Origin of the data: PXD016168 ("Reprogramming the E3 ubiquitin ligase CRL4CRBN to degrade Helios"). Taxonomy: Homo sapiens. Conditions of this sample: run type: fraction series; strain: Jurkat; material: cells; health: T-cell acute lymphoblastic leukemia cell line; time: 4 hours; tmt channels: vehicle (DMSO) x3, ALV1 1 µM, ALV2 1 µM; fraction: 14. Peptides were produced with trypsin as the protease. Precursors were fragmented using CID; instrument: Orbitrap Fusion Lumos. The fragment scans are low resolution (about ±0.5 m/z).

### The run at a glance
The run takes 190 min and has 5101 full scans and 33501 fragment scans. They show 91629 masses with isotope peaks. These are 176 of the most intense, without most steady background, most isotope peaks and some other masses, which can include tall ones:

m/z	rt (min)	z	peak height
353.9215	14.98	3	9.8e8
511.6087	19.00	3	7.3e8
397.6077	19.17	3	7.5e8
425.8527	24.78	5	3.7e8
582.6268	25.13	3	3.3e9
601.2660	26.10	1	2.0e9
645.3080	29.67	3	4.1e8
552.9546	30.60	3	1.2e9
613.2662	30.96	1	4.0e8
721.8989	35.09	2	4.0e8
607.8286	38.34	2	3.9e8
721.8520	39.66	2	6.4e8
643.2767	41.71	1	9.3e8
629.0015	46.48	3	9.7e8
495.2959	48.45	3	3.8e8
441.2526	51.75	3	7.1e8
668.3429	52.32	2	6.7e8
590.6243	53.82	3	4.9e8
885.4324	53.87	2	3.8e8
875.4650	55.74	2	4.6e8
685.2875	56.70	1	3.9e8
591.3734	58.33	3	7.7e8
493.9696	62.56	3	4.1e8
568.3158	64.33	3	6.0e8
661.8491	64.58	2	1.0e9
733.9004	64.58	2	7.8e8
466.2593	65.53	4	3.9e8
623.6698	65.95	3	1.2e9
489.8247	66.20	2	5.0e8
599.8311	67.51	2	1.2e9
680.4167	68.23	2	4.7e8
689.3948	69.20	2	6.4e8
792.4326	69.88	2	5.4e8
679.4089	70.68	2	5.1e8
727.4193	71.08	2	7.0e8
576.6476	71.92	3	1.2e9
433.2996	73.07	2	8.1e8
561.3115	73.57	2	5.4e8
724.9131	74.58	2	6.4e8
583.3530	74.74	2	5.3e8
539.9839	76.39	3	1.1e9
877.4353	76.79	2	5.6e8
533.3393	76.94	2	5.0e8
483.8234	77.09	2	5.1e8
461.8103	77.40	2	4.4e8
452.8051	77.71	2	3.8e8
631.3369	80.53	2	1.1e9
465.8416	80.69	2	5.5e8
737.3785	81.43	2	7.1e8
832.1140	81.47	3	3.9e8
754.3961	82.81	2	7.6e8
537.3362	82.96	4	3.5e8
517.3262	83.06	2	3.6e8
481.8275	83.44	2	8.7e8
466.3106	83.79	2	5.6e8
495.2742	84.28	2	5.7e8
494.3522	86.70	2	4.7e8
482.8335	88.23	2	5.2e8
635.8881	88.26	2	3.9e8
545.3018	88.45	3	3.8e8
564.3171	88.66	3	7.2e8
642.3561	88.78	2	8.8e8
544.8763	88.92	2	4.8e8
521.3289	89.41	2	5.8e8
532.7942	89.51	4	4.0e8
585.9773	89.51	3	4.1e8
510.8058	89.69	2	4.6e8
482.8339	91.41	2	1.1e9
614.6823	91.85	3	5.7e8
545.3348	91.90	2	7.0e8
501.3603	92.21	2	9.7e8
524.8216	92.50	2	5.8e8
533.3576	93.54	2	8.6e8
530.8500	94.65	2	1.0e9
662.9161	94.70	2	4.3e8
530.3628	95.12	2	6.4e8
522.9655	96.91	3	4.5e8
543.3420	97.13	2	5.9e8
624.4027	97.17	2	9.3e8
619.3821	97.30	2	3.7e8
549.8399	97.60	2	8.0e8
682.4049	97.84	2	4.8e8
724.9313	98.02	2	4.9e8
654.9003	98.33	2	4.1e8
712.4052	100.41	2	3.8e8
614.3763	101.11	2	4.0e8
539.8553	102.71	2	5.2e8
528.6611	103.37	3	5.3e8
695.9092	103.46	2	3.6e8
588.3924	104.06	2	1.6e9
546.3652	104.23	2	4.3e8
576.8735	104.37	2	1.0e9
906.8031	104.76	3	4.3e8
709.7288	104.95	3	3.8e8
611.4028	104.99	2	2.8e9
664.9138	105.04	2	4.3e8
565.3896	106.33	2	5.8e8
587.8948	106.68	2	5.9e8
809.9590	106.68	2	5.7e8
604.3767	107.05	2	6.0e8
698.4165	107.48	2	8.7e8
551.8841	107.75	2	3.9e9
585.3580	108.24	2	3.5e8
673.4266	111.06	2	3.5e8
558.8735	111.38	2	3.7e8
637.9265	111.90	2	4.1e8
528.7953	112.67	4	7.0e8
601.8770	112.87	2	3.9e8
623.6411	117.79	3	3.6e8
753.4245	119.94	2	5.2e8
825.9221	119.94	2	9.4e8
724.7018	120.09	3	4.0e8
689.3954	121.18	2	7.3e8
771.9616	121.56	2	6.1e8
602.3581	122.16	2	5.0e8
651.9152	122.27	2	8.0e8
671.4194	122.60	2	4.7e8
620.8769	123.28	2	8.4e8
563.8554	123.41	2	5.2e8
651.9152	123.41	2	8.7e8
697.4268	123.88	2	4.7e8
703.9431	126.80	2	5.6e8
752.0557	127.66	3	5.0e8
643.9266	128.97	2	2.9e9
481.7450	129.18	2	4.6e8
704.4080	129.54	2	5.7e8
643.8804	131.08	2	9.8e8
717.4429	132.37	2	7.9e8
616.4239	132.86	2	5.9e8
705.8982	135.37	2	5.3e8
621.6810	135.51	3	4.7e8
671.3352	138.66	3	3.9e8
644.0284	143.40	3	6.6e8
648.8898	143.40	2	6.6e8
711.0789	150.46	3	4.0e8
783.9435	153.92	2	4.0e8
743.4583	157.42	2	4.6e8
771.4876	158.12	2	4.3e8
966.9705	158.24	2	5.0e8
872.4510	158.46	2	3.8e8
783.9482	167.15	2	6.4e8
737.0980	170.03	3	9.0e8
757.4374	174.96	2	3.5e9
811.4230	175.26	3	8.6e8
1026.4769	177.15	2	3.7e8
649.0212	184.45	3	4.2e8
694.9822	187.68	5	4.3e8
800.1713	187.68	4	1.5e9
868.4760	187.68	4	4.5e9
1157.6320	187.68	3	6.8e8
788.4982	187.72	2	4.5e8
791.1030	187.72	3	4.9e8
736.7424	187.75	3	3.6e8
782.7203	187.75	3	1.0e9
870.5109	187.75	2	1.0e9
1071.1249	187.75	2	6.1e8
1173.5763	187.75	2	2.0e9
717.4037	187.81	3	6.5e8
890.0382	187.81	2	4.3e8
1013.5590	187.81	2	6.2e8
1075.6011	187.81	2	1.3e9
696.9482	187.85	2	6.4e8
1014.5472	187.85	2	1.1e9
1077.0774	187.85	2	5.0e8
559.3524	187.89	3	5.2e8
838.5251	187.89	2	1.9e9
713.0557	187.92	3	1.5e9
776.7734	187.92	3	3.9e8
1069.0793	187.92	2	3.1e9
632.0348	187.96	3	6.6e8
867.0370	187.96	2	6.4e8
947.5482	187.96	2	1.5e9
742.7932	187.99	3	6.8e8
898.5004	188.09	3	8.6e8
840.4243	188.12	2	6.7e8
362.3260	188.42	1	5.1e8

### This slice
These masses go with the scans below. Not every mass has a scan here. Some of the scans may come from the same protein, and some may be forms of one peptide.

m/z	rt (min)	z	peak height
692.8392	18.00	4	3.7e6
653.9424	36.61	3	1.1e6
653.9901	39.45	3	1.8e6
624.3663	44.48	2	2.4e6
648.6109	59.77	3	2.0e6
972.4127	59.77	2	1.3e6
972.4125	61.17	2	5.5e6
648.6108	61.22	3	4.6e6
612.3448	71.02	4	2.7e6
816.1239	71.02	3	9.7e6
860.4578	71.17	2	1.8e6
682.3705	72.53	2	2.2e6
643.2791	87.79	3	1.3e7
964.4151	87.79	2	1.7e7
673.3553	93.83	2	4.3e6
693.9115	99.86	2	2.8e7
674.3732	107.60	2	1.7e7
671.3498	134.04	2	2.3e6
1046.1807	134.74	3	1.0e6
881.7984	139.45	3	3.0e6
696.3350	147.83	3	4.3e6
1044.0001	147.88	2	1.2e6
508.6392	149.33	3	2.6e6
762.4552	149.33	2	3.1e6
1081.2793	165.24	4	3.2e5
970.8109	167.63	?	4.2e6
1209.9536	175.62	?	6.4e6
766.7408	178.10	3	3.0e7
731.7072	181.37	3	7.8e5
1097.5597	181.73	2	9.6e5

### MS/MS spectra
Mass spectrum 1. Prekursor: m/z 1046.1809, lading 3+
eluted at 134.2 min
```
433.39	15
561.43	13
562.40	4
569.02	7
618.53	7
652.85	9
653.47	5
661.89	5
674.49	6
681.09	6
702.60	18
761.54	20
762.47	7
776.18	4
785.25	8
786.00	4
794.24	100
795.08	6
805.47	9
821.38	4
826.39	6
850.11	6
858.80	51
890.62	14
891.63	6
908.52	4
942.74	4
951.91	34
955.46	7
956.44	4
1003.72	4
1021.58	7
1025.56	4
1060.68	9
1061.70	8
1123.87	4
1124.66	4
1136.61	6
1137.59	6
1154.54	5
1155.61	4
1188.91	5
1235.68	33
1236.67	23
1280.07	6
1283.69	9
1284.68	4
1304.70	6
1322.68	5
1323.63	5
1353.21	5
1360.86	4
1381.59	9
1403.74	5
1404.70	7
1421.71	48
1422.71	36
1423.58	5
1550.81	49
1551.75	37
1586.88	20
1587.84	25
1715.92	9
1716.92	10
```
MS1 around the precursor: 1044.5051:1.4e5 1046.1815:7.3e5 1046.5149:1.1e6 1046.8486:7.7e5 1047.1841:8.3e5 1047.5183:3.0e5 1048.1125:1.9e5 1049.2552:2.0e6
Annotation:
m/z 433.39: y2 +GK[+229.1629]
m/z 561.43: y3 +Q
m/z 674.49: y4 +L
m/z 761.54: y5 +S
m/z 890.62: y6 +E
m/z 1003.72: y7 +L
m/z 1060.68: y8 +G
m/z 1360.86: y11 +GDQ
m/z 681.09: y11^2+
m/z 1586.88: y13 +PE
m/z 794.24: y13^2+
m/z 1715.92: y14 +E
m/z 858.80: y14^2+
m/z 951.91: y16^2+ +SV
m/z 805.47: b5
m/z 1021.58: b7 +SE
m/z 1136.61: b8 +D
m/z 1235.68: b9 +V
m/z 1322.68: b10 +S
m/z 1421.71: b11 +V
m/z 1550.81: b12 +E
m/z 1381.59: b24^2+
m/z 785.25: y13-18^2+
m/z 942.74: y16-18^2+
m/z 1304.70: b10-18
m/z 1403.74: b11-18
m/z 652.85: y10^2+ or b10-18^2+
m/z 562.40: y3 M+1
m/z 762.47: y5 M+1
m/z 891.63: y6 M+1
m/z 1236.67: b9 M+1
m/z 1323.63: b10 M+1
m/z 1422.71: b11 M+1
m/z 1551.75: b12 M+1
m/z 1587.84: y13 M+1
m/z 1716.92: y14 M+1
Top hit: [+229.1629]-ADEM[+15.9949]LSEDVSVEPEGDQGLESLQGK[+229.1629]
How sure: 0.99
Competing matches: nothing close
Protein: Serine/threonine-protein kinase WNK1 (WNK1, Q9H4A3)

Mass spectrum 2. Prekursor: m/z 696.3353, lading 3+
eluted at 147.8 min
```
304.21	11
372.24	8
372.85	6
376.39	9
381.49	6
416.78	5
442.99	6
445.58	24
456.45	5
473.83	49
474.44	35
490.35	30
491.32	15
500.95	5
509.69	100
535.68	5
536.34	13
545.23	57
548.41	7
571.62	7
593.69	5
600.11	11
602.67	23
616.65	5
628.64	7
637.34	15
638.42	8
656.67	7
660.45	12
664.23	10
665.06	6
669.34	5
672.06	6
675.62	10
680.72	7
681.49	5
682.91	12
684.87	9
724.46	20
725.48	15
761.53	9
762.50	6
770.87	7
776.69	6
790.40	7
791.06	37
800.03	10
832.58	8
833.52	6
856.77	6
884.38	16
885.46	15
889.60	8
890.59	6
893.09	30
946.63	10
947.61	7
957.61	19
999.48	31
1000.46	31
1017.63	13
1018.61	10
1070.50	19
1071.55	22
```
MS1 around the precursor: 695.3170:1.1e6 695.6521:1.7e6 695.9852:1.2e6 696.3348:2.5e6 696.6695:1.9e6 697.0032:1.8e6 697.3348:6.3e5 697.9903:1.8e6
Annotation:
m/z 304.21: y2 +ER
m/z 490.35: y3 +W
m/z 637.34: y4 +F
m/z 724.46: y5 +S
m/z 884.38: y6 +C[+57.0215]
m/z 999.48: y7 +D
m/z 1070.50: y8 +A
m/z 600.11: y10^2+ +GA
m/z 664.23: y12^2+ +AG
m/z 456.45: b2 +[+229.1629]-LL
m/z 761.53: b5 +GTM[+15.9949]
m/z 832.58: b6 +A
m/z 889.60: b7 +G
m/z 946.63: b8 +G
m/z 473.83: b8^2+
m/z 1017.63: b9 +A
m/z 509.69: b9^2+
m/z 545.23: b10^2+ +A
m/z 602.67: b11^2+ +D
m/z 790.40: b14-18^2+
m/z 638.42: y4 M+1
m/z 947.61: b8 M+1
m/z 1018.61: b9 M+1
Top hit: [+229.1629]-LLGTM[+15.9949]AGGAADC[+57.0215]SFWER
How sure: 0.99
Competing matches: nothing close
Protein: Proteasome subunit beta type-5 (PSMB5, P28074)

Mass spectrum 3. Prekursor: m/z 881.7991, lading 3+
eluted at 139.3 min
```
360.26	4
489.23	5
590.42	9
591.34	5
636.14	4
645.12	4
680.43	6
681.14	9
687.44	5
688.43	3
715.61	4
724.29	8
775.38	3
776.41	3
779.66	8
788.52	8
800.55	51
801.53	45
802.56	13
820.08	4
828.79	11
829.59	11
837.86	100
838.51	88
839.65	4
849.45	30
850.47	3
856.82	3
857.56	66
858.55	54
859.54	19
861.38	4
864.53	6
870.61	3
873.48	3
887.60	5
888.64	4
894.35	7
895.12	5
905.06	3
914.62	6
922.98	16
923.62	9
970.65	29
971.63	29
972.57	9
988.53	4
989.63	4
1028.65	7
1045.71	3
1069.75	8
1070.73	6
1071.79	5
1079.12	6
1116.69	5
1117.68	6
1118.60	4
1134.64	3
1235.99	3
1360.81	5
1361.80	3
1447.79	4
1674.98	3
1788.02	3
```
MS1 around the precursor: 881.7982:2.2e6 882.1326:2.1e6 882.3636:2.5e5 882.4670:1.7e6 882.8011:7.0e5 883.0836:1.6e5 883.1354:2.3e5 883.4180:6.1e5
Annotation:
m/z 360.26: y3 +GQR
m/z 489.23: y4 +E
m/z 590.42: y5 +T
m/z 857.56: y8 +GPL
m/z 970.65: y9 +I
m/z 1069.75: y10 +V
m/z 687.44: b4
m/z 887.60: b6 +LS
m/z 988.53: b7 +T
m/z 1116.69: b8 +Q
m/z 680.43: b11^2+ +GDA
m/z 724.29: b12^2+ +S
m/z 837.86: b14^2+ +QV
m/z 800.55: y7 or b5
m/z 828.79: y16^2+ or b14-18^2+
m/z 591.34: y5 M+1
m/z 1070.73: y10 M+1
Top hit: [+229.1629]-SEQLLSTQGDASQVIGPLTEGQR
How sure: 0.99
Competing matches: nothing close
Protein: Conserved oligomeric Golgi complex subunit 5 (COG5, Q9UP83)

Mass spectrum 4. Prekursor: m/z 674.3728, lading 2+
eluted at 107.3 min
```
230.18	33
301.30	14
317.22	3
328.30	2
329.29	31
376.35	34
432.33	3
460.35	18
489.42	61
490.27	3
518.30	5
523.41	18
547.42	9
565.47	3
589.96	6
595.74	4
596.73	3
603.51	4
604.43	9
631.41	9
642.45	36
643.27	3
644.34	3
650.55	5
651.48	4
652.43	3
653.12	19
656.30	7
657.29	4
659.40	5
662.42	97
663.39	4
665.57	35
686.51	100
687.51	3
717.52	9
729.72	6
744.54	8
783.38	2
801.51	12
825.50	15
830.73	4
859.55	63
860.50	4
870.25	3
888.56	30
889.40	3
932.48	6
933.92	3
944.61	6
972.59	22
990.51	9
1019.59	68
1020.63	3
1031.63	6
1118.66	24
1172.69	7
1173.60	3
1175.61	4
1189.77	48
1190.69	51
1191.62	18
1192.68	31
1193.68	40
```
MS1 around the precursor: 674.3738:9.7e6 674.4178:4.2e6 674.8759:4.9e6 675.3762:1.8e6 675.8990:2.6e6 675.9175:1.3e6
Annotation:
m/z 376.35: y1 +K[+229.1629]
m/z 523.41: y2 +F
m/z 686.51: y3 +Y
m/z 801.51: y4 +D
m/z 888.56: y5 +S
m/z 1019.59: y6 +M
m/z 329.29: b1 +[+229.1629]-V
m/z 460.35: b2 +M
m/z 547.42: b3 +S
m/z 662.42: b4 +D
m/z 825.50: b5 +Y
m/z 972.59: b6 +F
m/z 301.30: a1
m/z 432.33: a2
m/z 944.61: a6
m/z 665.57: precursor-18^2+
m/z 663.39: b4 M+1
m/z 687.51: y3 M+1
m/z 889.40: y5 M+1
m/z 1020.63: y6 M+1
Top hit: [+229.1629]-VMSDYFK[+229.1629]
How sure: 0.99
Competing matches: nothing close
Protein: Conserved oligomeric Golgi complex subunit 5 (COG5, Q9UP83)

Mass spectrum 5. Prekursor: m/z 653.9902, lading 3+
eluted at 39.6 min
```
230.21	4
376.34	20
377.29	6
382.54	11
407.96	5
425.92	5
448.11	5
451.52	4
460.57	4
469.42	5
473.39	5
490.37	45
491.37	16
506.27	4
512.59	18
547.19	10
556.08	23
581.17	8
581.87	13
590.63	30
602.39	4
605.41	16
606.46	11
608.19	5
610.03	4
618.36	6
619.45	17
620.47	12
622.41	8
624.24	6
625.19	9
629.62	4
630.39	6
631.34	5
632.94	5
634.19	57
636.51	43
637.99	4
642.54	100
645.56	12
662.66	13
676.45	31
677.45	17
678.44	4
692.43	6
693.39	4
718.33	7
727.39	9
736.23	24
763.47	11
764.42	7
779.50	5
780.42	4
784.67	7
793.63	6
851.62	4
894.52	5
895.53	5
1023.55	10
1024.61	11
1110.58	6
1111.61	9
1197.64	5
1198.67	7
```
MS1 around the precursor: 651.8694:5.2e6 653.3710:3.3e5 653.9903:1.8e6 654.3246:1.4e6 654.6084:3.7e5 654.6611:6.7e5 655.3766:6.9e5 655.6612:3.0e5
Annotation:
m/z 376.34: y1 +K[+229.1629]
m/z 490.37: y2 +N
m/z 619.45: y3 +E
m/z 676.45: y4 +G
m/z 763.47: y5 +S
m/z 382.54: y5^2+
m/z 425.92: y6^2+ +S
m/z 469.42: y7^2+ +S
m/z 506.27: b2 +[+229.1629]-EF
m/z 605.41: b3 +V
m/z 692.43: b4 +S
m/z 779.50: b5 +S
m/z 894.52: b6 +D
m/z 1023.55: b7 +E
m/z 512.59: b7^2+
m/z 1110.58: b8 +S
m/z 556.08: b8^2+
m/z 1197.64: b9 +S
m/z 642.54: b10^2+ +S
m/z 736.23: b12^2+ +GE
m/z 473.39: y2-17
m/z 602.39: y3-17
m/z 377.29: y1 M+1
m/z 491.37: y2 M+1
m/z 677.45: y4 M+1
Top hit: [+229.1629]-EFVSSDESSSGENK[+229.1629]
How sure: 0.99
Competing matches: nothing close
Protein: FACT complex subunit SSRP1 (SSRP1, Q08945)

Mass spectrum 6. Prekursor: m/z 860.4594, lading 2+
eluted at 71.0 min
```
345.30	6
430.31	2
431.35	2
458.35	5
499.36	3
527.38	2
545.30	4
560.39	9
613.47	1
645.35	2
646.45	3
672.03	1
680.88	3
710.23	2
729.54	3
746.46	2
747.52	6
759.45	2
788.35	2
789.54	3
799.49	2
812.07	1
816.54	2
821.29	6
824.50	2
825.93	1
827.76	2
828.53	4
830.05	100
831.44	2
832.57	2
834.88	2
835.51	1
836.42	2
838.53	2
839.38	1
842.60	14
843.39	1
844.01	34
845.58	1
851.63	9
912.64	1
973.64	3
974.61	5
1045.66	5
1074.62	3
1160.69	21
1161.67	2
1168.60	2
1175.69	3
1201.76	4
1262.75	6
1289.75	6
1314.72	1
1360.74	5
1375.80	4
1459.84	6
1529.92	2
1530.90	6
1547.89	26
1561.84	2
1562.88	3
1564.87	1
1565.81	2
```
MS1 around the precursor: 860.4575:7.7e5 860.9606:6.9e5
Annotation: -
Top hit: unknown

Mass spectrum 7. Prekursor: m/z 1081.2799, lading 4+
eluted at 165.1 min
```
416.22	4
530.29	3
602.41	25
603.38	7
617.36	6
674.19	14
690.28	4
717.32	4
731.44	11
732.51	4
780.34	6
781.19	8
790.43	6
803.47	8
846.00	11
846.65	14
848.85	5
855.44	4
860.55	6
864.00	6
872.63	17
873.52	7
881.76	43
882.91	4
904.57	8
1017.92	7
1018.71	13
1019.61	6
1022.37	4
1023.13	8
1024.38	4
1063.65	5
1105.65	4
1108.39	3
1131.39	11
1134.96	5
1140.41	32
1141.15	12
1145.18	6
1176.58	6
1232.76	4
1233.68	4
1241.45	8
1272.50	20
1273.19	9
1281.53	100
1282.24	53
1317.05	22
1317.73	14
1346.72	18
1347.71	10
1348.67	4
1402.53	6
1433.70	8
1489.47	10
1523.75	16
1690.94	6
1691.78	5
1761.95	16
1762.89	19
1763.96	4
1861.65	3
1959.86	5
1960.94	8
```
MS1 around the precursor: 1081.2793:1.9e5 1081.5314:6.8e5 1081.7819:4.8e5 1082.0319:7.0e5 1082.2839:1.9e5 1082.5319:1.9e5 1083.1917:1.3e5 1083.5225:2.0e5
Annotation:
m/z 602.41: y3 +PEK[+229.1629]
m/z 731.44: y4 +E
m/z 860.55: y5 +E
m/z 1018.71: y7 +GT
m/z 1105.65: y8 +S
m/z 1140.41: y19^2+
m/z 1232.76: y21^2+ +GQ
m/z 1281.53: y22^2+ +P
m/z 1317.05: y23^2+ +A
m/z 1960.94: y36^2+
m/z 530.29: b3 +[+229.1629]-N[+0.9840]GQ
m/z 690.28: b4 +C[+57.0215]
m/z 803.47: b5 +L
m/z 904.57: b6 +T
m/z 1176.58: b9 +GTN
m/z 1233.68: b10 +G
m/z 617.36: b10^2+
m/z 1346.72: b11 +I
m/z 1433.70: b12 +S
m/z 1690.94: b15 +SGL
m/z 846.00: b15^2+
m/z 1761.95: b16 +A
m/z 881.76: b16^2+
m/z 1131.39: y19-18^2+
m/z 1272.50: y22-18^2+ or y22-17^2+
m/z 603.38: y3 M+1
m/z 732.51: y4 M+1
m/z 1019.61: y7 M+1
m/z 1347.71: b11 M+1
m/z 1691.78: b15 M+1
m/z 1762.89: b16 M+1
Top hit: [+229.1629]-N[+0.9840]GQC[+57.0215]LTGTNGISSGLAPGQPFPSSQGSLC[+57.0215]ISGTEEPEK[+229.1629]
How sure: 0.90
Competing matches: [+229.1629]-NGQ[+0.9840]C[+57.0215]LTGTNGISSGLAPGQPFPSSQGSLC[+57.0215]ISGTEEPEK[+229.1629] [0.05]
Protein: Ankyrin repeat domain-containing protein 10 (ANKRD10, Q9NXR5)

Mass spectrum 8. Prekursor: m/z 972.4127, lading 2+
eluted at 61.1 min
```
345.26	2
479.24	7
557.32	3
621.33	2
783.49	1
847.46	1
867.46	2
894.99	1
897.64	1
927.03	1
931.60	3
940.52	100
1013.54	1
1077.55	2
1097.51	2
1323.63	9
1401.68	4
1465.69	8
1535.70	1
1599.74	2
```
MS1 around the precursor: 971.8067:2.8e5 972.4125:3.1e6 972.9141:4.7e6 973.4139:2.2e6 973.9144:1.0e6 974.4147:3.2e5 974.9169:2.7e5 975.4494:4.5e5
Annotation:
m/z 479.24: y4
m/z 1097.51: y9
m/z 1323.63: y11 +PE
m/z 1599.74: y13 +M[+15.9949]E
m/z 345.26: b1 +[+229.1629]-D
m/z 621.33: b3 +M[+15.9949]E
m/z 847.46: b5 +PE
m/z 1077.55: b7 +MV
m/z 1465.69: b10 +C[+57.0215]ID
Top hit: [+229.1629]-DM[+15.9949]EPEMVC[+57.0215]IDSC[+57.0215]GR
How sure: 0.90
Competing matches: nothing close
Protein: Exosome complex component RRP40 (EXOSC3, Q9NQT5)

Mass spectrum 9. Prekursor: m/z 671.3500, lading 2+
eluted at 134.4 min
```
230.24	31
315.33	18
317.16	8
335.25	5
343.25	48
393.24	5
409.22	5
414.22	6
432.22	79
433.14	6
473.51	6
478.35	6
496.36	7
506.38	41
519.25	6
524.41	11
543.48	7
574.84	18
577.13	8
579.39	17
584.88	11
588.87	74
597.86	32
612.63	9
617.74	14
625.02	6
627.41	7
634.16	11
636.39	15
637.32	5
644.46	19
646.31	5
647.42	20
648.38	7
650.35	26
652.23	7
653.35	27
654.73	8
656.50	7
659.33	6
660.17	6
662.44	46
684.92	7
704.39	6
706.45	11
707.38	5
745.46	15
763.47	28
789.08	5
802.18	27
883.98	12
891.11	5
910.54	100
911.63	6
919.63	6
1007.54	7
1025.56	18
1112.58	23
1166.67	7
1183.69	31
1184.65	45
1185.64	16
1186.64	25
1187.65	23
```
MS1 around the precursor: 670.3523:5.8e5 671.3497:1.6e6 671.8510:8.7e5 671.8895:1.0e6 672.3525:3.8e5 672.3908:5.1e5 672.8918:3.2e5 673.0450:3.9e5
Annotation: -
Top hit: not identified

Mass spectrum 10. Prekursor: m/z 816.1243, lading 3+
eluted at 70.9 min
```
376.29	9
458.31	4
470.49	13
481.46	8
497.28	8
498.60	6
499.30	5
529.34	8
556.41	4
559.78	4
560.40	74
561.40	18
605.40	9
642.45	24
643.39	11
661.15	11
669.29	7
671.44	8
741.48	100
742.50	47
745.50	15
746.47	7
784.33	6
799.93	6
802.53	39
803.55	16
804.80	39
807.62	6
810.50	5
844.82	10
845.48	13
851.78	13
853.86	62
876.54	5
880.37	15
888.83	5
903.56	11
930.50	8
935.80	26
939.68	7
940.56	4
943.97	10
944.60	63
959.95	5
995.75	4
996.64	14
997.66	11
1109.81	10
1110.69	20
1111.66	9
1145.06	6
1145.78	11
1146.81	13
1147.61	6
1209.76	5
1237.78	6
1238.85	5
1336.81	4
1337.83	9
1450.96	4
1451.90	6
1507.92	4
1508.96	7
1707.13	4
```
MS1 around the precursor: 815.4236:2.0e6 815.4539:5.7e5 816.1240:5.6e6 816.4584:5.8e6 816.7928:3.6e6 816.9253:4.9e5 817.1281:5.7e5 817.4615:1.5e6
Annotation:
m/z 376.29: y1 +K[+229.1629]
m/z 560.40: y3 +PS
m/z 745.50: y5 +GQ
m/z 802.53: y6 +G
m/z 939.68: y7 +H
m/z 470.49: y7^2+
m/z 1110.69: y9 +NG
m/z 1209.76: y10 +V
m/z 605.40: y10^2+
m/z 1337.83: y11 +Q
m/z 804.80: y14^2+ +GTI
m/z 853.86: y15^2+ +P
m/z 458.31: b2 +[+229.1629]-NN
m/z 529.34: b3 +A
m/z 642.45: b4 +L
m/z 741.48: b5 +V
m/z 1109.81: b9
m/z 1237.78: b10 +Q
m/z 1336.81: b11 +V
m/z 1507.92: b13 +NG
m/z 851.78: b15^2+ +HG
m/z 880.37: b16^2+ +G
m/z 943.97: b17^2+ +Q
m/z 671.44: y4-17
m/z 996.64: y8 or b8
m/z 561.40: y3 M+1
m/z 643.39: b4 M+1
m/z 742.50: b5 M+1
m/z 746.47: y5 M+1
m/z 803.55: y6 M+1
m/z 940.56: y7 M+1
m/z 1111.66: y9 M+1
m/z 1238.85: b10 M+1
Top hit: [+229.1629]-NNALVPGTIQVNGHGGQPSK[+229.1629]
How sure: 0.99
Competing matches: nothing close
Protein: PH-interacting protein (PHIP, Q8WWQ0)

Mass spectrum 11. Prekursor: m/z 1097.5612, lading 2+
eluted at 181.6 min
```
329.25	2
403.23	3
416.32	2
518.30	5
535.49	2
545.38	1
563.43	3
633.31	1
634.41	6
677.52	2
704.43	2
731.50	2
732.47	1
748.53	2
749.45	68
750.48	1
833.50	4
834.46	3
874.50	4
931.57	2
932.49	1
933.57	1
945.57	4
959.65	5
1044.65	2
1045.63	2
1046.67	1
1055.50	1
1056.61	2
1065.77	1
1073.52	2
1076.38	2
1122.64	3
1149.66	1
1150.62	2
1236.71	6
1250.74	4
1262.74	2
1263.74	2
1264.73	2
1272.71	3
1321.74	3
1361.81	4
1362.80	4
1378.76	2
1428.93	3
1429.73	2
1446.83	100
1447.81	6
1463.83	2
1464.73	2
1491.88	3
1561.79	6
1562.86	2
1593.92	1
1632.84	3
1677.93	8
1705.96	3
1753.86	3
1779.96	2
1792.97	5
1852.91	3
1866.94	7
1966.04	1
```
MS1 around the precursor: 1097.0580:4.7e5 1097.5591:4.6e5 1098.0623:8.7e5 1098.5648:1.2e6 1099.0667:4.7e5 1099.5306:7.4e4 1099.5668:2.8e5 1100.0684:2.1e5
Annotation:
m/z 833.50: y6
m/z 518.30: y8^2+ +SD
m/z 731.50: b4
m/z 931.57: b6 +SL
m/z 932.49: b6 M+1
Top hit: [+229.1629]-LVC[+57.0215]ESLINSDTLEWER selected as M+1
How sure: 0.60
Competing matches: [+229.1629]-SWEDSPERGRPHERAR [0.20]
Protein: Mediator of RNA polymerase II transcription subunit 23 (MED23, Q9ULK4), if the peptide is right

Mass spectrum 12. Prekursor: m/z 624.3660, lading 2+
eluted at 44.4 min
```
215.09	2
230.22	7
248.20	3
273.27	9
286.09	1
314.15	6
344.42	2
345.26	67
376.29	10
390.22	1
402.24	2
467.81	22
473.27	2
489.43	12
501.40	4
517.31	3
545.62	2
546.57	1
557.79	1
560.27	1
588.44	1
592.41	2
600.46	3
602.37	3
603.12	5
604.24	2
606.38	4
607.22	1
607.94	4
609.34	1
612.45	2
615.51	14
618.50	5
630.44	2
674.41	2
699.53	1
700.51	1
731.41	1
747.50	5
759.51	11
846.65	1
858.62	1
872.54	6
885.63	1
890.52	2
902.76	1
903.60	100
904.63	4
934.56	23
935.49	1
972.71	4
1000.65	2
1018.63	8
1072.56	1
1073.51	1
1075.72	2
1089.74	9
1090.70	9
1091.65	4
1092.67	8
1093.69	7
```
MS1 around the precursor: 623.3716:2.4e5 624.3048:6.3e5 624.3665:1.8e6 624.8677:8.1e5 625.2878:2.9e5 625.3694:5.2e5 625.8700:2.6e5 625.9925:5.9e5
Annotation:
m/z 376.29: y1 +K[+229.1629]
m/z 618.50: y3 +IE
m/z 747.50: y4 +E
m/z 903.60: y6 +GV
m/z 345.26: b1 +[+229.1629]-D
m/z 501.40: b3 +GV
m/z 630.44: b4 +E
m/z 872.54: b6 +IE
m/z 600.46: y3-18
m/z 473.27: a3
m/z 602.37: a4
m/z 615.51: precursor-18^2+
m/z 904.63: y6 M+1
Top hit: [+229.1629]-DGVEIEK[+229.1629]
How sure: 0.65
Competing matches: [+229.1629]-DGVEEIK[+229.1629] [0.30]
Protein: Titin (TTN, Q8WZ42), if the peptide is right

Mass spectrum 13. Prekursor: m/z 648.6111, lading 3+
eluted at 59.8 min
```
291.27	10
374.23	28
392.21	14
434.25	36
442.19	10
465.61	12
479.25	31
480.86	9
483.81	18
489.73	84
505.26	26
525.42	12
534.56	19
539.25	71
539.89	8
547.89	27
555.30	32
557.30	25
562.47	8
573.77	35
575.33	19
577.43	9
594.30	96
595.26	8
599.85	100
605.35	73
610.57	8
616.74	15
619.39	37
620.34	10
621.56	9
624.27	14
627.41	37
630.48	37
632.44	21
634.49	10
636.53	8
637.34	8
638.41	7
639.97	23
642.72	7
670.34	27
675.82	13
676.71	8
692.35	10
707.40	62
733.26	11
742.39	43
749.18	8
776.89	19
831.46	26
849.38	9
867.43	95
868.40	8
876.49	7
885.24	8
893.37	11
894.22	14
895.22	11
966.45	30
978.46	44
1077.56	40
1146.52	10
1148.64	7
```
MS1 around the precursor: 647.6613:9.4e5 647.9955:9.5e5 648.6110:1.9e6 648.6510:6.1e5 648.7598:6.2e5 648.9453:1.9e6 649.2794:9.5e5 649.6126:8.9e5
Annotation:
m/z 392.21: y3 +C[+57.0215]GR
m/z 479.25: y4 +S
m/z 594.30: y5 +D
m/z 707.40: y6 +I
m/z 867.43: y7 +C[+57.0215]
m/z 434.25: y7^2+
m/z 966.45: y8 +V
m/z 483.81: y8^2+
m/z 557.30: y9^2+ +M[+15.9949]
m/z 670.34: y11^2+ +PE
m/z 605.35: b3 +[+229.1629]-DME
m/z 831.46: b5 +PE
m/z 978.46: b6 +M[+15.9949]
m/z 1077.56: b7 +V
m/z 539.25: b7^2+
m/z 619.39: b8^2+ +C[+57.0215]
m/z 675.82: b9^2+ +I
m/z 733.26: b10^2+ +D
m/z 776.89: b11^2+ +S
m/z 885.24: b13^2+ +C[+57.0215]G
m/z 374.23: y3-18
m/z 849.38: y7-18
m/z 610.57: b8-18^2+
m/z 876.49: b13-18^2+
m/z 577.43: a3
m/z 642.72: precursor-18^3+
m/z 595.26: y5 M+1
m/z 868.40: y7 M+1
Top hit: [+229.1629]-DMEPEM[+15.9949]VC[+57.0215]IDSC[+57.0215]GR
How sure: 0.99
Competing matches: nothing close
Protein: Exosome complex component RRP40 (EXOSC3, Q9NQT5)

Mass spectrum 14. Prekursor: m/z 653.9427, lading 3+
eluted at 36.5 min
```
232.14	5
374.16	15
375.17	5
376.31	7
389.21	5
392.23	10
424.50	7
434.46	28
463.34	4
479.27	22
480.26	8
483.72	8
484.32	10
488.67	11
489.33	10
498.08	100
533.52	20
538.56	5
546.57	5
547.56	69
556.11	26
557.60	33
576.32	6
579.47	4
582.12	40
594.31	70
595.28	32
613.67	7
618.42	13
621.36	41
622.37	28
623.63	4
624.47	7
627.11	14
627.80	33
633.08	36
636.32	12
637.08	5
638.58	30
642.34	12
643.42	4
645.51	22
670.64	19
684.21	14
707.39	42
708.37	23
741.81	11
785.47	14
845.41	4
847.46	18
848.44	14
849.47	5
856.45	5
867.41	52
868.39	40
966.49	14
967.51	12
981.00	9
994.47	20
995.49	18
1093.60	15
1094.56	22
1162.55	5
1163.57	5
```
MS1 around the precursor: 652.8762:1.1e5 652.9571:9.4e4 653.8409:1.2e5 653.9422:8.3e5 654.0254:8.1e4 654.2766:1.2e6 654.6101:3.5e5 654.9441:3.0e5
Relative to scan 13, this peptide measures about 15.99 Da heavier. The peaks in common include scan 13's y5, y6, y7, y7^2+, y8, y8^2+, y9^2+ and y11^2+. Shifted by that mass, divided by the ion's charge: scan 13's b3 to 621.36, b5 to 847.46, b6 to 994.47, b7 to 1093.60, b7^2+ to 547.56.
Annotation:
m/z 232.14: y2 +GR
m/z 392.23: y3 +C[+57.0215]
m/z 479.27: y4 +S
m/z 594.31: y5 +D
m/z 707.39: y6 +I
m/z 867.41: y7 +C[+57.0215]
m/z 434.46: y7^2+
m/z 966.49: y8 +V
m/z 483.72: y8^2+
m/z 557.60: y9^2+ +M[+15.9949]
m/z 670.64: y11^2+ +PE
m/z 621.36: b3 +[+229.1629]-DM[+15.9949]E
m/z 847.46: b5 +PE
m/z 994.47: b6 +M[+15.9949]
m/z 1093.60: b7 +V
m/z 547.56: b7^2+
m/z 684.21: b9^2+ +C[+57.0215]I
m/z 741.81: b10^2+ +D
m/z 374.16: y3-18
m/z 576.32: y5-18
m/z 618.42: b8-18^2+
m/z 480.26: y4 M+1
m/z 595.28: y5 M+1
m/z 708.37: y6 M+1
Top hit: [+229.1629]-DM[+15.9949]EPEM[+15.9949]VC[+57.0215]IDSC[+57.0215]GR
How sure: 0.99
Competing matches: nothing close
Protein: Exosome complex component RRP40 (EXOSC3, Q9NQT5)

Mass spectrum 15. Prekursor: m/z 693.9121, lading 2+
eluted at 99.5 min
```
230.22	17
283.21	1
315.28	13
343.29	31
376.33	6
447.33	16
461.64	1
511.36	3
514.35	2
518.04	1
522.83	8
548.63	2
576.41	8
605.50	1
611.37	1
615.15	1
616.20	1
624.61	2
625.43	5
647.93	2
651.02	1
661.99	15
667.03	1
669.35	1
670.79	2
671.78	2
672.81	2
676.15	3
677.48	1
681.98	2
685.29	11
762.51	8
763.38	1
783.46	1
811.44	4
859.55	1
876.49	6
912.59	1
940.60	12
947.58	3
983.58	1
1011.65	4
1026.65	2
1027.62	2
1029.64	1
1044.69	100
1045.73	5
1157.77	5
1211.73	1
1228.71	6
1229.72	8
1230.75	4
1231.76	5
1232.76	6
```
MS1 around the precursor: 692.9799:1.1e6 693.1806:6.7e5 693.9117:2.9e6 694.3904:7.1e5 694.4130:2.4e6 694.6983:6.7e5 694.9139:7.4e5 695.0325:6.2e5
Annotation:
m/z 376.33: y1 +K[+229.1629]
m/z 447.33: y2 +A
m/z 576.41: y3 +E
m/z 762.51: y4 +W
m/z 876.49: y5 +N
m/z 947.58: y6 +A
m/z 1044.69: y7 +P
m/z 522.83: y7^2+
m/z 343.29: b1 +[+229.1629]-L
m/z 511.36: b3 +PA
m/z 625.43: b4 +N
m/z 811.44: b5 +W
m/z 940.60: b6 +E
m/z 1011.65: b7 +A
m/z 1027.62: y7-17
m/z 315.28: a1
m/z 685.29: precursor-18^2+
m/z 763.38: y4 M+1
m/z 1045.73: y7 M+1
Top hit: [+229.1629]-LPANWEAK[+229.1629]
How sure: 0.99
Competing matches: nothing close
Protein: Pre-mRNA-splicing factor SYF2 (SYF2, O95926)

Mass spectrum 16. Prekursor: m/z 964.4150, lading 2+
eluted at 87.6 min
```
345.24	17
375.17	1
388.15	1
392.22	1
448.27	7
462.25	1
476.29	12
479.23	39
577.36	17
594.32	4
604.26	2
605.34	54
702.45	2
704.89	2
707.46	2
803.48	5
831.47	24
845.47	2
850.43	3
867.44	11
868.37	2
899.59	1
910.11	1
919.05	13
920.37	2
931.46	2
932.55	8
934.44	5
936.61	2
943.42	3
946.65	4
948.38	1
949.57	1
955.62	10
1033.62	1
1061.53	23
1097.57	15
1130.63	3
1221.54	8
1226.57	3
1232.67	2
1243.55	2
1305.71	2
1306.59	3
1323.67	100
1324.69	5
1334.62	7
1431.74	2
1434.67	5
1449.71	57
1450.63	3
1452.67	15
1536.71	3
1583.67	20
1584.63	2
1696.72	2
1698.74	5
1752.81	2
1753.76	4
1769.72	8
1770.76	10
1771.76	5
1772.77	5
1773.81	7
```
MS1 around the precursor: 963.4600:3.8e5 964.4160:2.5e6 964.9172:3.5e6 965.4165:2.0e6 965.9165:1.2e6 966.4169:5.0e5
Against scan 8, the neutral mass is about 16.00 Da lighter. Recurring here: that scan's b1, y4, y9 and y11. Moved by the same mass: that scan's b3 to 605.34, b5 to 831.47, b7 to 1061.53, b10 to 1449.71, y13 to 1583.67.
Annotation:
m/z 392.22: y3 +C[+57.0215]GR
m/z 479.23: y4 +S
m/z 594.32: y5 +D
m/z 707.46: y6 +I
m/z 867.44: y7 +C[+57.0215]
m/z 1097.57: y9 +MV
m/z 1226.57: y10 +E
m/z 1323.67: y11 +P
m/z 1452.67: y12 +E
m/z 1583.67: y13 +M
m/z 345.24: b1 +[+229.1629]-D
m/z 476.29: b2 +M
m/z 605.34: b3 +E
m/z 831.47: b5 +PE
m/z 1061.53: b7 +MV
m/z 1221.54: b8 +C[+57.0215]
m/z 1334.62: b9 +I
m/z 1449.71: b10 +D
m/z 1536.71: b11 +S
m/z 1696.72: b12 +C[+57.0215]
m/z 1753.76: b13 +G
m/z 850.43: y7-17
m/z 1305.71: y11-18
m/z 1434.67: y12-18
m/z 448.27: a2
m/z 577.36: a3
m/z 803.48: a5
m/z 934.44: a6
m/z 955.62: precursor-18^2+
m/z 868.37: y7 M+1
m/z 1324.69: y11 M+1
m/z 1450.63: b10 M+1
m/z 1584.63: y13 M+1
Top hit: [+229.1629]-DMEPEMVC[+57.0215]IDSC[+57.0215]GR
How sure: 0.99
Competing matches: nothing close
Protein: Exosome complex component RRP40 (EXOSC3, Q9NQT5)

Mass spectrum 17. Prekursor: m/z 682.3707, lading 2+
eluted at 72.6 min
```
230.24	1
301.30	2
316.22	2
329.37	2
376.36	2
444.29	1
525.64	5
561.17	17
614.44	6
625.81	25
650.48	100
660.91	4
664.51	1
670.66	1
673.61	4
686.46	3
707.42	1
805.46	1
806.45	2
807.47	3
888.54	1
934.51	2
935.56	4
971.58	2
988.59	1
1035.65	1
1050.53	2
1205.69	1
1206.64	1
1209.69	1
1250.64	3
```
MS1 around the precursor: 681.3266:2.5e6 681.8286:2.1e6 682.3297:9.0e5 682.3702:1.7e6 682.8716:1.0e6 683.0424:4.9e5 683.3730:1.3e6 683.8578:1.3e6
Against scan 4, this peptide measures about 16.00 Da heavier. The peaks in common include that scan's y1 and y3. Shifted by that mass: that scan's b6 to 988.59.
Annotation:
m/z 376.36: y1 +K[+229.1629]
m/z 686.46: y3 +YF
m/z 988.59: b6
m/z 650.48: a4
m/z 673.61: precursor-18^2+
Top hit: [+229.1629]-VM[+15.9949]SDYFK[+229.1629]
How sure: 0.90
Competing matches: nothing close
Protein: Conserved oligomeric Golgi complex subunit 5 (COG5, Q9UP83)

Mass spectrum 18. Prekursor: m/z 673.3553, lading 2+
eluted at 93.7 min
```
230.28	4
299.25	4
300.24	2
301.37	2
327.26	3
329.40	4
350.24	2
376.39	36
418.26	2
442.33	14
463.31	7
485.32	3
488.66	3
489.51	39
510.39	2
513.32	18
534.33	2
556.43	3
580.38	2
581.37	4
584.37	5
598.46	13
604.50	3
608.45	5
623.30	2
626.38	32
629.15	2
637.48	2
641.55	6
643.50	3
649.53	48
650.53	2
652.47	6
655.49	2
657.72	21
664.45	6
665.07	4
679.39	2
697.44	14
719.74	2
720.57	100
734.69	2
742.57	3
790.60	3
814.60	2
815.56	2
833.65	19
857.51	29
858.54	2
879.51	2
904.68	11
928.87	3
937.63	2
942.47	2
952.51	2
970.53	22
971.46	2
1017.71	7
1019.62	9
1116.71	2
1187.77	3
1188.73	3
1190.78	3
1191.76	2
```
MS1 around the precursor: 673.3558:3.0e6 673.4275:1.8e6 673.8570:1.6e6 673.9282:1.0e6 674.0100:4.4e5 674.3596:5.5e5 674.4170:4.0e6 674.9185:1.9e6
Annotation:
m/z 376.39: y1 +K[+229.1629]
m/z 489.51: y2 +L
m/z 649.53: y3 +C[+57.0215]
m/z 720.57: y4 +A
m/z 833.65: y5 +I
m/z 904.68: y6 +A
m/z 1019.62: y7 +D
m/z 510.39: y7^2+
m/z 327.26: b2 +YY
m/z 442.33: b3 +D
m/z 513.32: b4 +A
m/z 626.38: b5 +I
m/z 697.44: b6 +A
m/z 857.51: b7 +C[+57.0215]
m/z 970.53: b8 +L
m/z 608.45: b5-18
m/z 679.39: b6-18
m/z 952.51: b8-18
m/z 299.25: a2
m/z 485.32: a4
m/z 598.46: a5
m/z 664.45: precursor-18^2+
m/z 650.53: y3 M+1
m/z 858.54: b7 M+1
m/z 971.46: b8 M+1
Top hit: YYDAIAC[+57.0215]LK[+229.1629]
How sure: 0.99
Competing matches: nothing close
Protein: AH receptor-interacting protein (AIP, O00170)

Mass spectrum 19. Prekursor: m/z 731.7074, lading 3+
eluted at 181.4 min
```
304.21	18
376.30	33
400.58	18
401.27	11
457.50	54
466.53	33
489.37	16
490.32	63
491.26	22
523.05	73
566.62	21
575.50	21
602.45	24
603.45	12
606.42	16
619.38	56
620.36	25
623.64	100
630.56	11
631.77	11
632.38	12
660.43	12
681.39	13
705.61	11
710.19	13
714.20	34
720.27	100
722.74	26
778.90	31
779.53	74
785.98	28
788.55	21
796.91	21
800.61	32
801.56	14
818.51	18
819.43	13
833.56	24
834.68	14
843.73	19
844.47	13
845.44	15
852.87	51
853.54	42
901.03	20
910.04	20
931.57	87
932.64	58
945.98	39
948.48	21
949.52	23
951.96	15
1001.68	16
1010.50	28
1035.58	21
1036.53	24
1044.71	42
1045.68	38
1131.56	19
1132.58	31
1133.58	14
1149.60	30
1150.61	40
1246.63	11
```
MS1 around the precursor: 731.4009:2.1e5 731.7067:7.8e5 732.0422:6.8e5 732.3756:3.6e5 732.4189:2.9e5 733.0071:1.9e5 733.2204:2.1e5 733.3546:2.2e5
Annotation:
m/z 304.21: y2 +ER
m/z 490.32: y3 +W
m/z 619.38: y4 +E
m/z 833.56: y6 +TL
m/z 948.48: y7 +D
m/z 1035.58: y8 +S
m/z 1149.60: y9 +N
m/z 575.50: y9^2+
m/z 631.77: y10^2+ +I
m/z 602.45: b3 +[+229.1629]-LVC[+57.0215]
m/z 818.51: b5 +ES
m/z 931.57: b6 +L
m/z 1044.71: b7 +I
m/z 623.64: b9^2+ +NS
m/z 852.87: b13^2+
m/z 1131.56: y9-18
m/z 843.73: b13-18^2+
m/z 491.26: y3 M+1
m/z 603.45: b3 M+1
m/z 620.36: y4 M+1
m/z 834.68: y6 M+1
m/z 932.64: b6 M+1
Top hit: [+229.1629]-LVC[+57.0215]ESLINSDTLEWER
How sure: 0.99
Competing matches: nothing close
Protein: Mediator of RNA polymerase II transcription subunit 23 (MED23, Q9ULK4)

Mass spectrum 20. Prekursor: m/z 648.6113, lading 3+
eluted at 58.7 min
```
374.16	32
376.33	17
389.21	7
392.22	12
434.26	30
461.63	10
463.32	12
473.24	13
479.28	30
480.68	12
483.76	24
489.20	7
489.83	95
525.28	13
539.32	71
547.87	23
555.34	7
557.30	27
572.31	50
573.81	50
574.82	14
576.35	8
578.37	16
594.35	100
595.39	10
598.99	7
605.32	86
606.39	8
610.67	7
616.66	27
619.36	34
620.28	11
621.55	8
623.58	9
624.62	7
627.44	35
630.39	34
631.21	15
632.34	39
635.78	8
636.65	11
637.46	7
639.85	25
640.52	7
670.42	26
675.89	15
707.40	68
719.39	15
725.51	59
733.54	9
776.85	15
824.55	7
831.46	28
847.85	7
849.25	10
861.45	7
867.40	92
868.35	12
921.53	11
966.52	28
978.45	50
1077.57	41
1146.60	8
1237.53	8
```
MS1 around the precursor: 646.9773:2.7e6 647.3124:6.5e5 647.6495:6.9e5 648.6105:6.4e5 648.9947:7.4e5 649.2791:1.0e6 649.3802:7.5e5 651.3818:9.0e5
The same precursor as scan 13. The peaks in common include that scan's y5, y6, y7, y7^2+, y8, y8^2+, y9^2+ and y11^2+.
Annotation:
m/z 392.22: y3 +C[+57.0215]GR
m/z 479.28: y4 +S
m/z 594.35: y5 +D
m/z 707.40: y6 +I
m/z 867.40: y7 +C[+57.0215]
m/z 434.26: y7^2+
m/z 966.52: y8 +V
m/z 483.76: y8^2+
m/z 557.30: y9^2+ +M[+15.9949]
m/z 670.42: y11^2+ +PE
m/z 605.32: b3 +[+229.1629]-DME
m/z 831.46: b5 +PE
m/z 978.45: b6 +M[+15.9949]
m/z 1077.57: b7 +V
m/z 539.32: b7^2+
m/z 1237.53: b8 +C[+57.0215]
m/z 619.36: b8^2+
m/z 675.89: b9^2+ +I
m/z 733.54: b10^2+ +D
m/z 776.85: b11^2+ +S
m/z 374.16: y3-18
m/z 576.35: y5-18
m/z 847.85: b12-18^2+
m/z 595.39: y5 M+1
m/z 606.39: b3 M+1
m/z 868.35: y7 M+1
Top hit: [+229.1629]-DMEPEM[+15.9949]VC[+57.0215]IDSC[+57.0215]GR
How sure: 0.99
Competing matches: nothing close
Protein: Exosome complex component RRP40 (EXOSC3, Q9NQT5)

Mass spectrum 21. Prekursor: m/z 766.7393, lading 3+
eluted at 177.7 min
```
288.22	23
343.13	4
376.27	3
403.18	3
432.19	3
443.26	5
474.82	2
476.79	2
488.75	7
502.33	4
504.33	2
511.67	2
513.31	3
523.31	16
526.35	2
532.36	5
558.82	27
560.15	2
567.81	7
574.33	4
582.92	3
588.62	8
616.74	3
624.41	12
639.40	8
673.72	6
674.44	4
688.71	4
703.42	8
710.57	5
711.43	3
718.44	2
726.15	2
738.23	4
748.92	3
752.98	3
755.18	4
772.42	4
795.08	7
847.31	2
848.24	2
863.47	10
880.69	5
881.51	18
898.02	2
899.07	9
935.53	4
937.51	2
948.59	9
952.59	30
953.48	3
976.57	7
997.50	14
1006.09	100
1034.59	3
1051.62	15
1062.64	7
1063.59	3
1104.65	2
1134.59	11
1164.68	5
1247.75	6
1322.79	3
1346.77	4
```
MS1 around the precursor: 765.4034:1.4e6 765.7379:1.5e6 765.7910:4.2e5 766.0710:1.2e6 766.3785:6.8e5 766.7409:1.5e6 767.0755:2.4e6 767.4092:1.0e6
Annotation:
m/z 288.22: y2 +LR
m/z 403.18: y3 +D
m/z 502.33: y4 +V
m/z 639.40: y5 +H
m/z 710.57: y6 +A
m/z 881.51: y8 +NG
m/z 952.59: y9 +A
m/z 1051.62: y10 +V
m/z 526.35: y10^2+
m/z 1164.68: y11 +L
m/z 582.92: y11^2+
m/z 1322.79: y13 +SA
m/z 718.44: y14^2+ +I
m/z 703.42: b5
m/z 976.57: b7 +C[+57.0215]I
m/z 1134.59: b9 +SA
m/z 1247.75: b10 +L
m/z 624.41: b10^2+
m/z 1346.77: b11 +V
m/z 795.08: b14^2+ +ANG
m/z 899.07: b16^2+ +AH
m/z 1006.09: b18^2+ +VD
m/z 1062.64: b19^2+ +L
m/z 935.53: y9-17
m/z 1034.59: y10-17
m/z 443.26: b3-18
m/z 948.59: b17^2+ or a7
m/z 997.50: b18-17^2+ or b18-18^2+
m/z 953.48: y9 M+1
Top hit: [+229.1629]-SGSLEC[+57.0215]ISALVANGAHVDLR
How sure: 0.99
Competing matches: nothing close
Protein: Ankyrin repeat domain-containing protein 10 (ANKRD10, Q9NXR5)

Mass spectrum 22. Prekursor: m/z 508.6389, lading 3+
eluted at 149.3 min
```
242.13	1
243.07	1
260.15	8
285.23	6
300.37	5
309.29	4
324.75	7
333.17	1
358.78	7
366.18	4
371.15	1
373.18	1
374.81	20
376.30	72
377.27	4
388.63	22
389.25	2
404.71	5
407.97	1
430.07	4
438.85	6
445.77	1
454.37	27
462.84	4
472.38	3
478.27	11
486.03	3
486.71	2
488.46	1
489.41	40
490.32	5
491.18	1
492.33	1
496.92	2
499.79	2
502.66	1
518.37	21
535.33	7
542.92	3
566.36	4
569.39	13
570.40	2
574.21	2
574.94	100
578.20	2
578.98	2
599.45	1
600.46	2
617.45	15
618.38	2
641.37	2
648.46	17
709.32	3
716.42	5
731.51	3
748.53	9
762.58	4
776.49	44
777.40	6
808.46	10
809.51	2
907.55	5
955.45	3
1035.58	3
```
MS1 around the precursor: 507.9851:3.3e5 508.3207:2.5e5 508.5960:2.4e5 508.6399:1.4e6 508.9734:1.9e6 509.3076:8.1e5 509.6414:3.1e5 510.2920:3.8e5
Annotation:
m/z 376.30: y1 +K[+229.1629]
m/z 489.41: y2 +L
m/z 617.45: y3 +Q
m/z 309.29: y3^2+
m/z 748.53: y4 +M
m/z 374.81: y4^2+
m/z 438.85: y5^2+ +Q
m/z 535.33: b3 +[+229.1629]-FSA
m/z 648.46: b4 +I
m/z 324.75: b4^2+
m/z 776.49: b5 +Q
m/z 388.63: b5^2+
m/z 907.55: b6 +M
m/z 454.37: b6^2+
m/z 1035.58: b7 +Q
m/z 518.37: b7^2+
m/z 472.38: y2-17
m/z 731.51: y4-17
m/z 490.32: y2 M+1
m/z 618.38: y3 M+1
m/z 777.40: b5 M+1
Top hit: [+229.1629]-FSAIQMQLK[+229.1629]
How sure: 0.99
Competing matches: nothing close
Protein: Pre-B-cell leukemia transcription factor 2 (PBX2, P40425) (or a close relative)

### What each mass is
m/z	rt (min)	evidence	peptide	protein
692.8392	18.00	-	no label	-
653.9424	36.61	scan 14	[+229.1629]-DM[+15.9949]EPEM[+15.9949]VC[+57.0215]IDSC[+57.0215]GR	EXOSC3
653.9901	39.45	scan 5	[+229.1629]-EFVSSDESSSGENK[+229.1629]	SSRP1
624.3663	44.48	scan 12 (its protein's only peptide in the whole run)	[+229.1629]-DGVEIEK[+229.1629] (uncertain)	TTN, if the peptide is right (rests on one peptide)
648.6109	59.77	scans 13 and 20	[+229.1629]-DMEPEM[+15.9949]VC[+57.0215]IDSC[+57.0215]GR	EXOSC3
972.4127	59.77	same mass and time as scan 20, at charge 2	[+229.1629]-DMEPEM[+15.9949]VC[+57.0215]IDSC[+57.0215]GR	EXOSC3
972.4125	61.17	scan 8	[+229.1629]-DM[+15.9949]EPEMVC[+57.0215]IDSC[+57.0215]GR	EXOSC3
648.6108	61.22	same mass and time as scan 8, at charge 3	[+229.1629]-DM[+15.9949]EPEMVC[+57.0215]IDSC[+57.0215]GR	EXOSC3
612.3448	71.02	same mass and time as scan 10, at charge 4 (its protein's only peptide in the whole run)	[+229.1629]-NNALVPGTIQVNGHGGQPSK[+229.1629]	PHIP (rests on one peptide)
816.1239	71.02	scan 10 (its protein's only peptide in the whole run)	[+229.1629]-NNALVPGTIQVNGHGGQPSK[+229.1629]	PHIP (rests on one peptide)
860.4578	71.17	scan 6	no label	-
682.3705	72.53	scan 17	[+229.1629]-VM[+15.9949]SDYFK[+229.1629]	COG5
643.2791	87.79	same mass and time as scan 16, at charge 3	[+229.1629]-DMEPEMVC[+57.0215]IDSC[+57.0215]GR	EXOSC3
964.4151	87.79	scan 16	[+229.1629]-DMEPEMVC[+57.0215]IDSC[+57.0215]GR	EXOSC3
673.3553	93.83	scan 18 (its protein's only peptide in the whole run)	YYDAIAC[+57.0215]LK[+229.1629]	AIP (rests on one peptide)
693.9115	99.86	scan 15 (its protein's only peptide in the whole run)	[+229.1629]-LPANWEAK[+229.1629]	SYF2 (rests on one peptide)
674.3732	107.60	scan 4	[+229.1629]-VMSDYFK[+229.1629]	COG5
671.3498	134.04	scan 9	no label	-
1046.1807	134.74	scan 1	[+229.1629]-ADEM[+15.9949]LSEDVSVEPEGDQGLESLQGK[+229.1629]	WNK1
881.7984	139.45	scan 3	[+229.1629]-SEQLLSTQGDASQVIGPLTEGQR	COG5
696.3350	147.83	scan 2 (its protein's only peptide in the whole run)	[+229.1629]-LLGTM[+15.9949]AGGAADC[+57.0215]SFWER	PSMB5 (rests on one peptide)
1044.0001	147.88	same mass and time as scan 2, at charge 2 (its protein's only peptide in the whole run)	[+229.1629]-LLGTM[+15.9949]AGGAADC[+57.0215]SFWER	PSMB5 (rests on one peptide)
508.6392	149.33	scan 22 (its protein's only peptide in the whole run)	[+229.1629]-FSAIQMQLK[+229.1629]	PBX2 (or a close relative) (rests on one peptide)
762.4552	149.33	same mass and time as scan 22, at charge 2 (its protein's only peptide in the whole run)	[+229.1629]-FSAIQMQLK[+229.1629]	PBX2 (or a close relative) (rests on one peptide)
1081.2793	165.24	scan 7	[+229.1629]-N[+0.9840]GQC[+57.0215]LTGTNGISSGLAPGQPFPSSQGSLC[+57.0215]ISGTEEPEK[+229.1629] (site uncertain)	ANKRD10
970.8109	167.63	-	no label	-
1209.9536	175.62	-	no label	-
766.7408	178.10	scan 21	[+229.1629]-SGSLEC[+57.0215]ISALVANGAHVDLR	ANKRD10
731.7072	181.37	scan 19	[+229.1629]-LVC[+57.0215]ESLINSDTLEWER	MED23
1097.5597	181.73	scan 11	[+229.1629]-LVC[+57.0215]ESLINSDTLEWER selected as M+1 (uncertain)	MED23, if the peptide is right

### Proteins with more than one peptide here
- Scans 3, 4 and 17: 2 peptides of Conserved oligomeric Golgi complex subunit 5 (COG5, Q9UP83). These scans cover residues 553-575 and 675-681 of its 860 residues.
- Scans 7 and 21: 2 peptides of Ankyrin repeat domain-containing protein 10 (ANKRD10, Q9NXR5). These scans cover residues 135-154 and 299-336 of its 420 residues.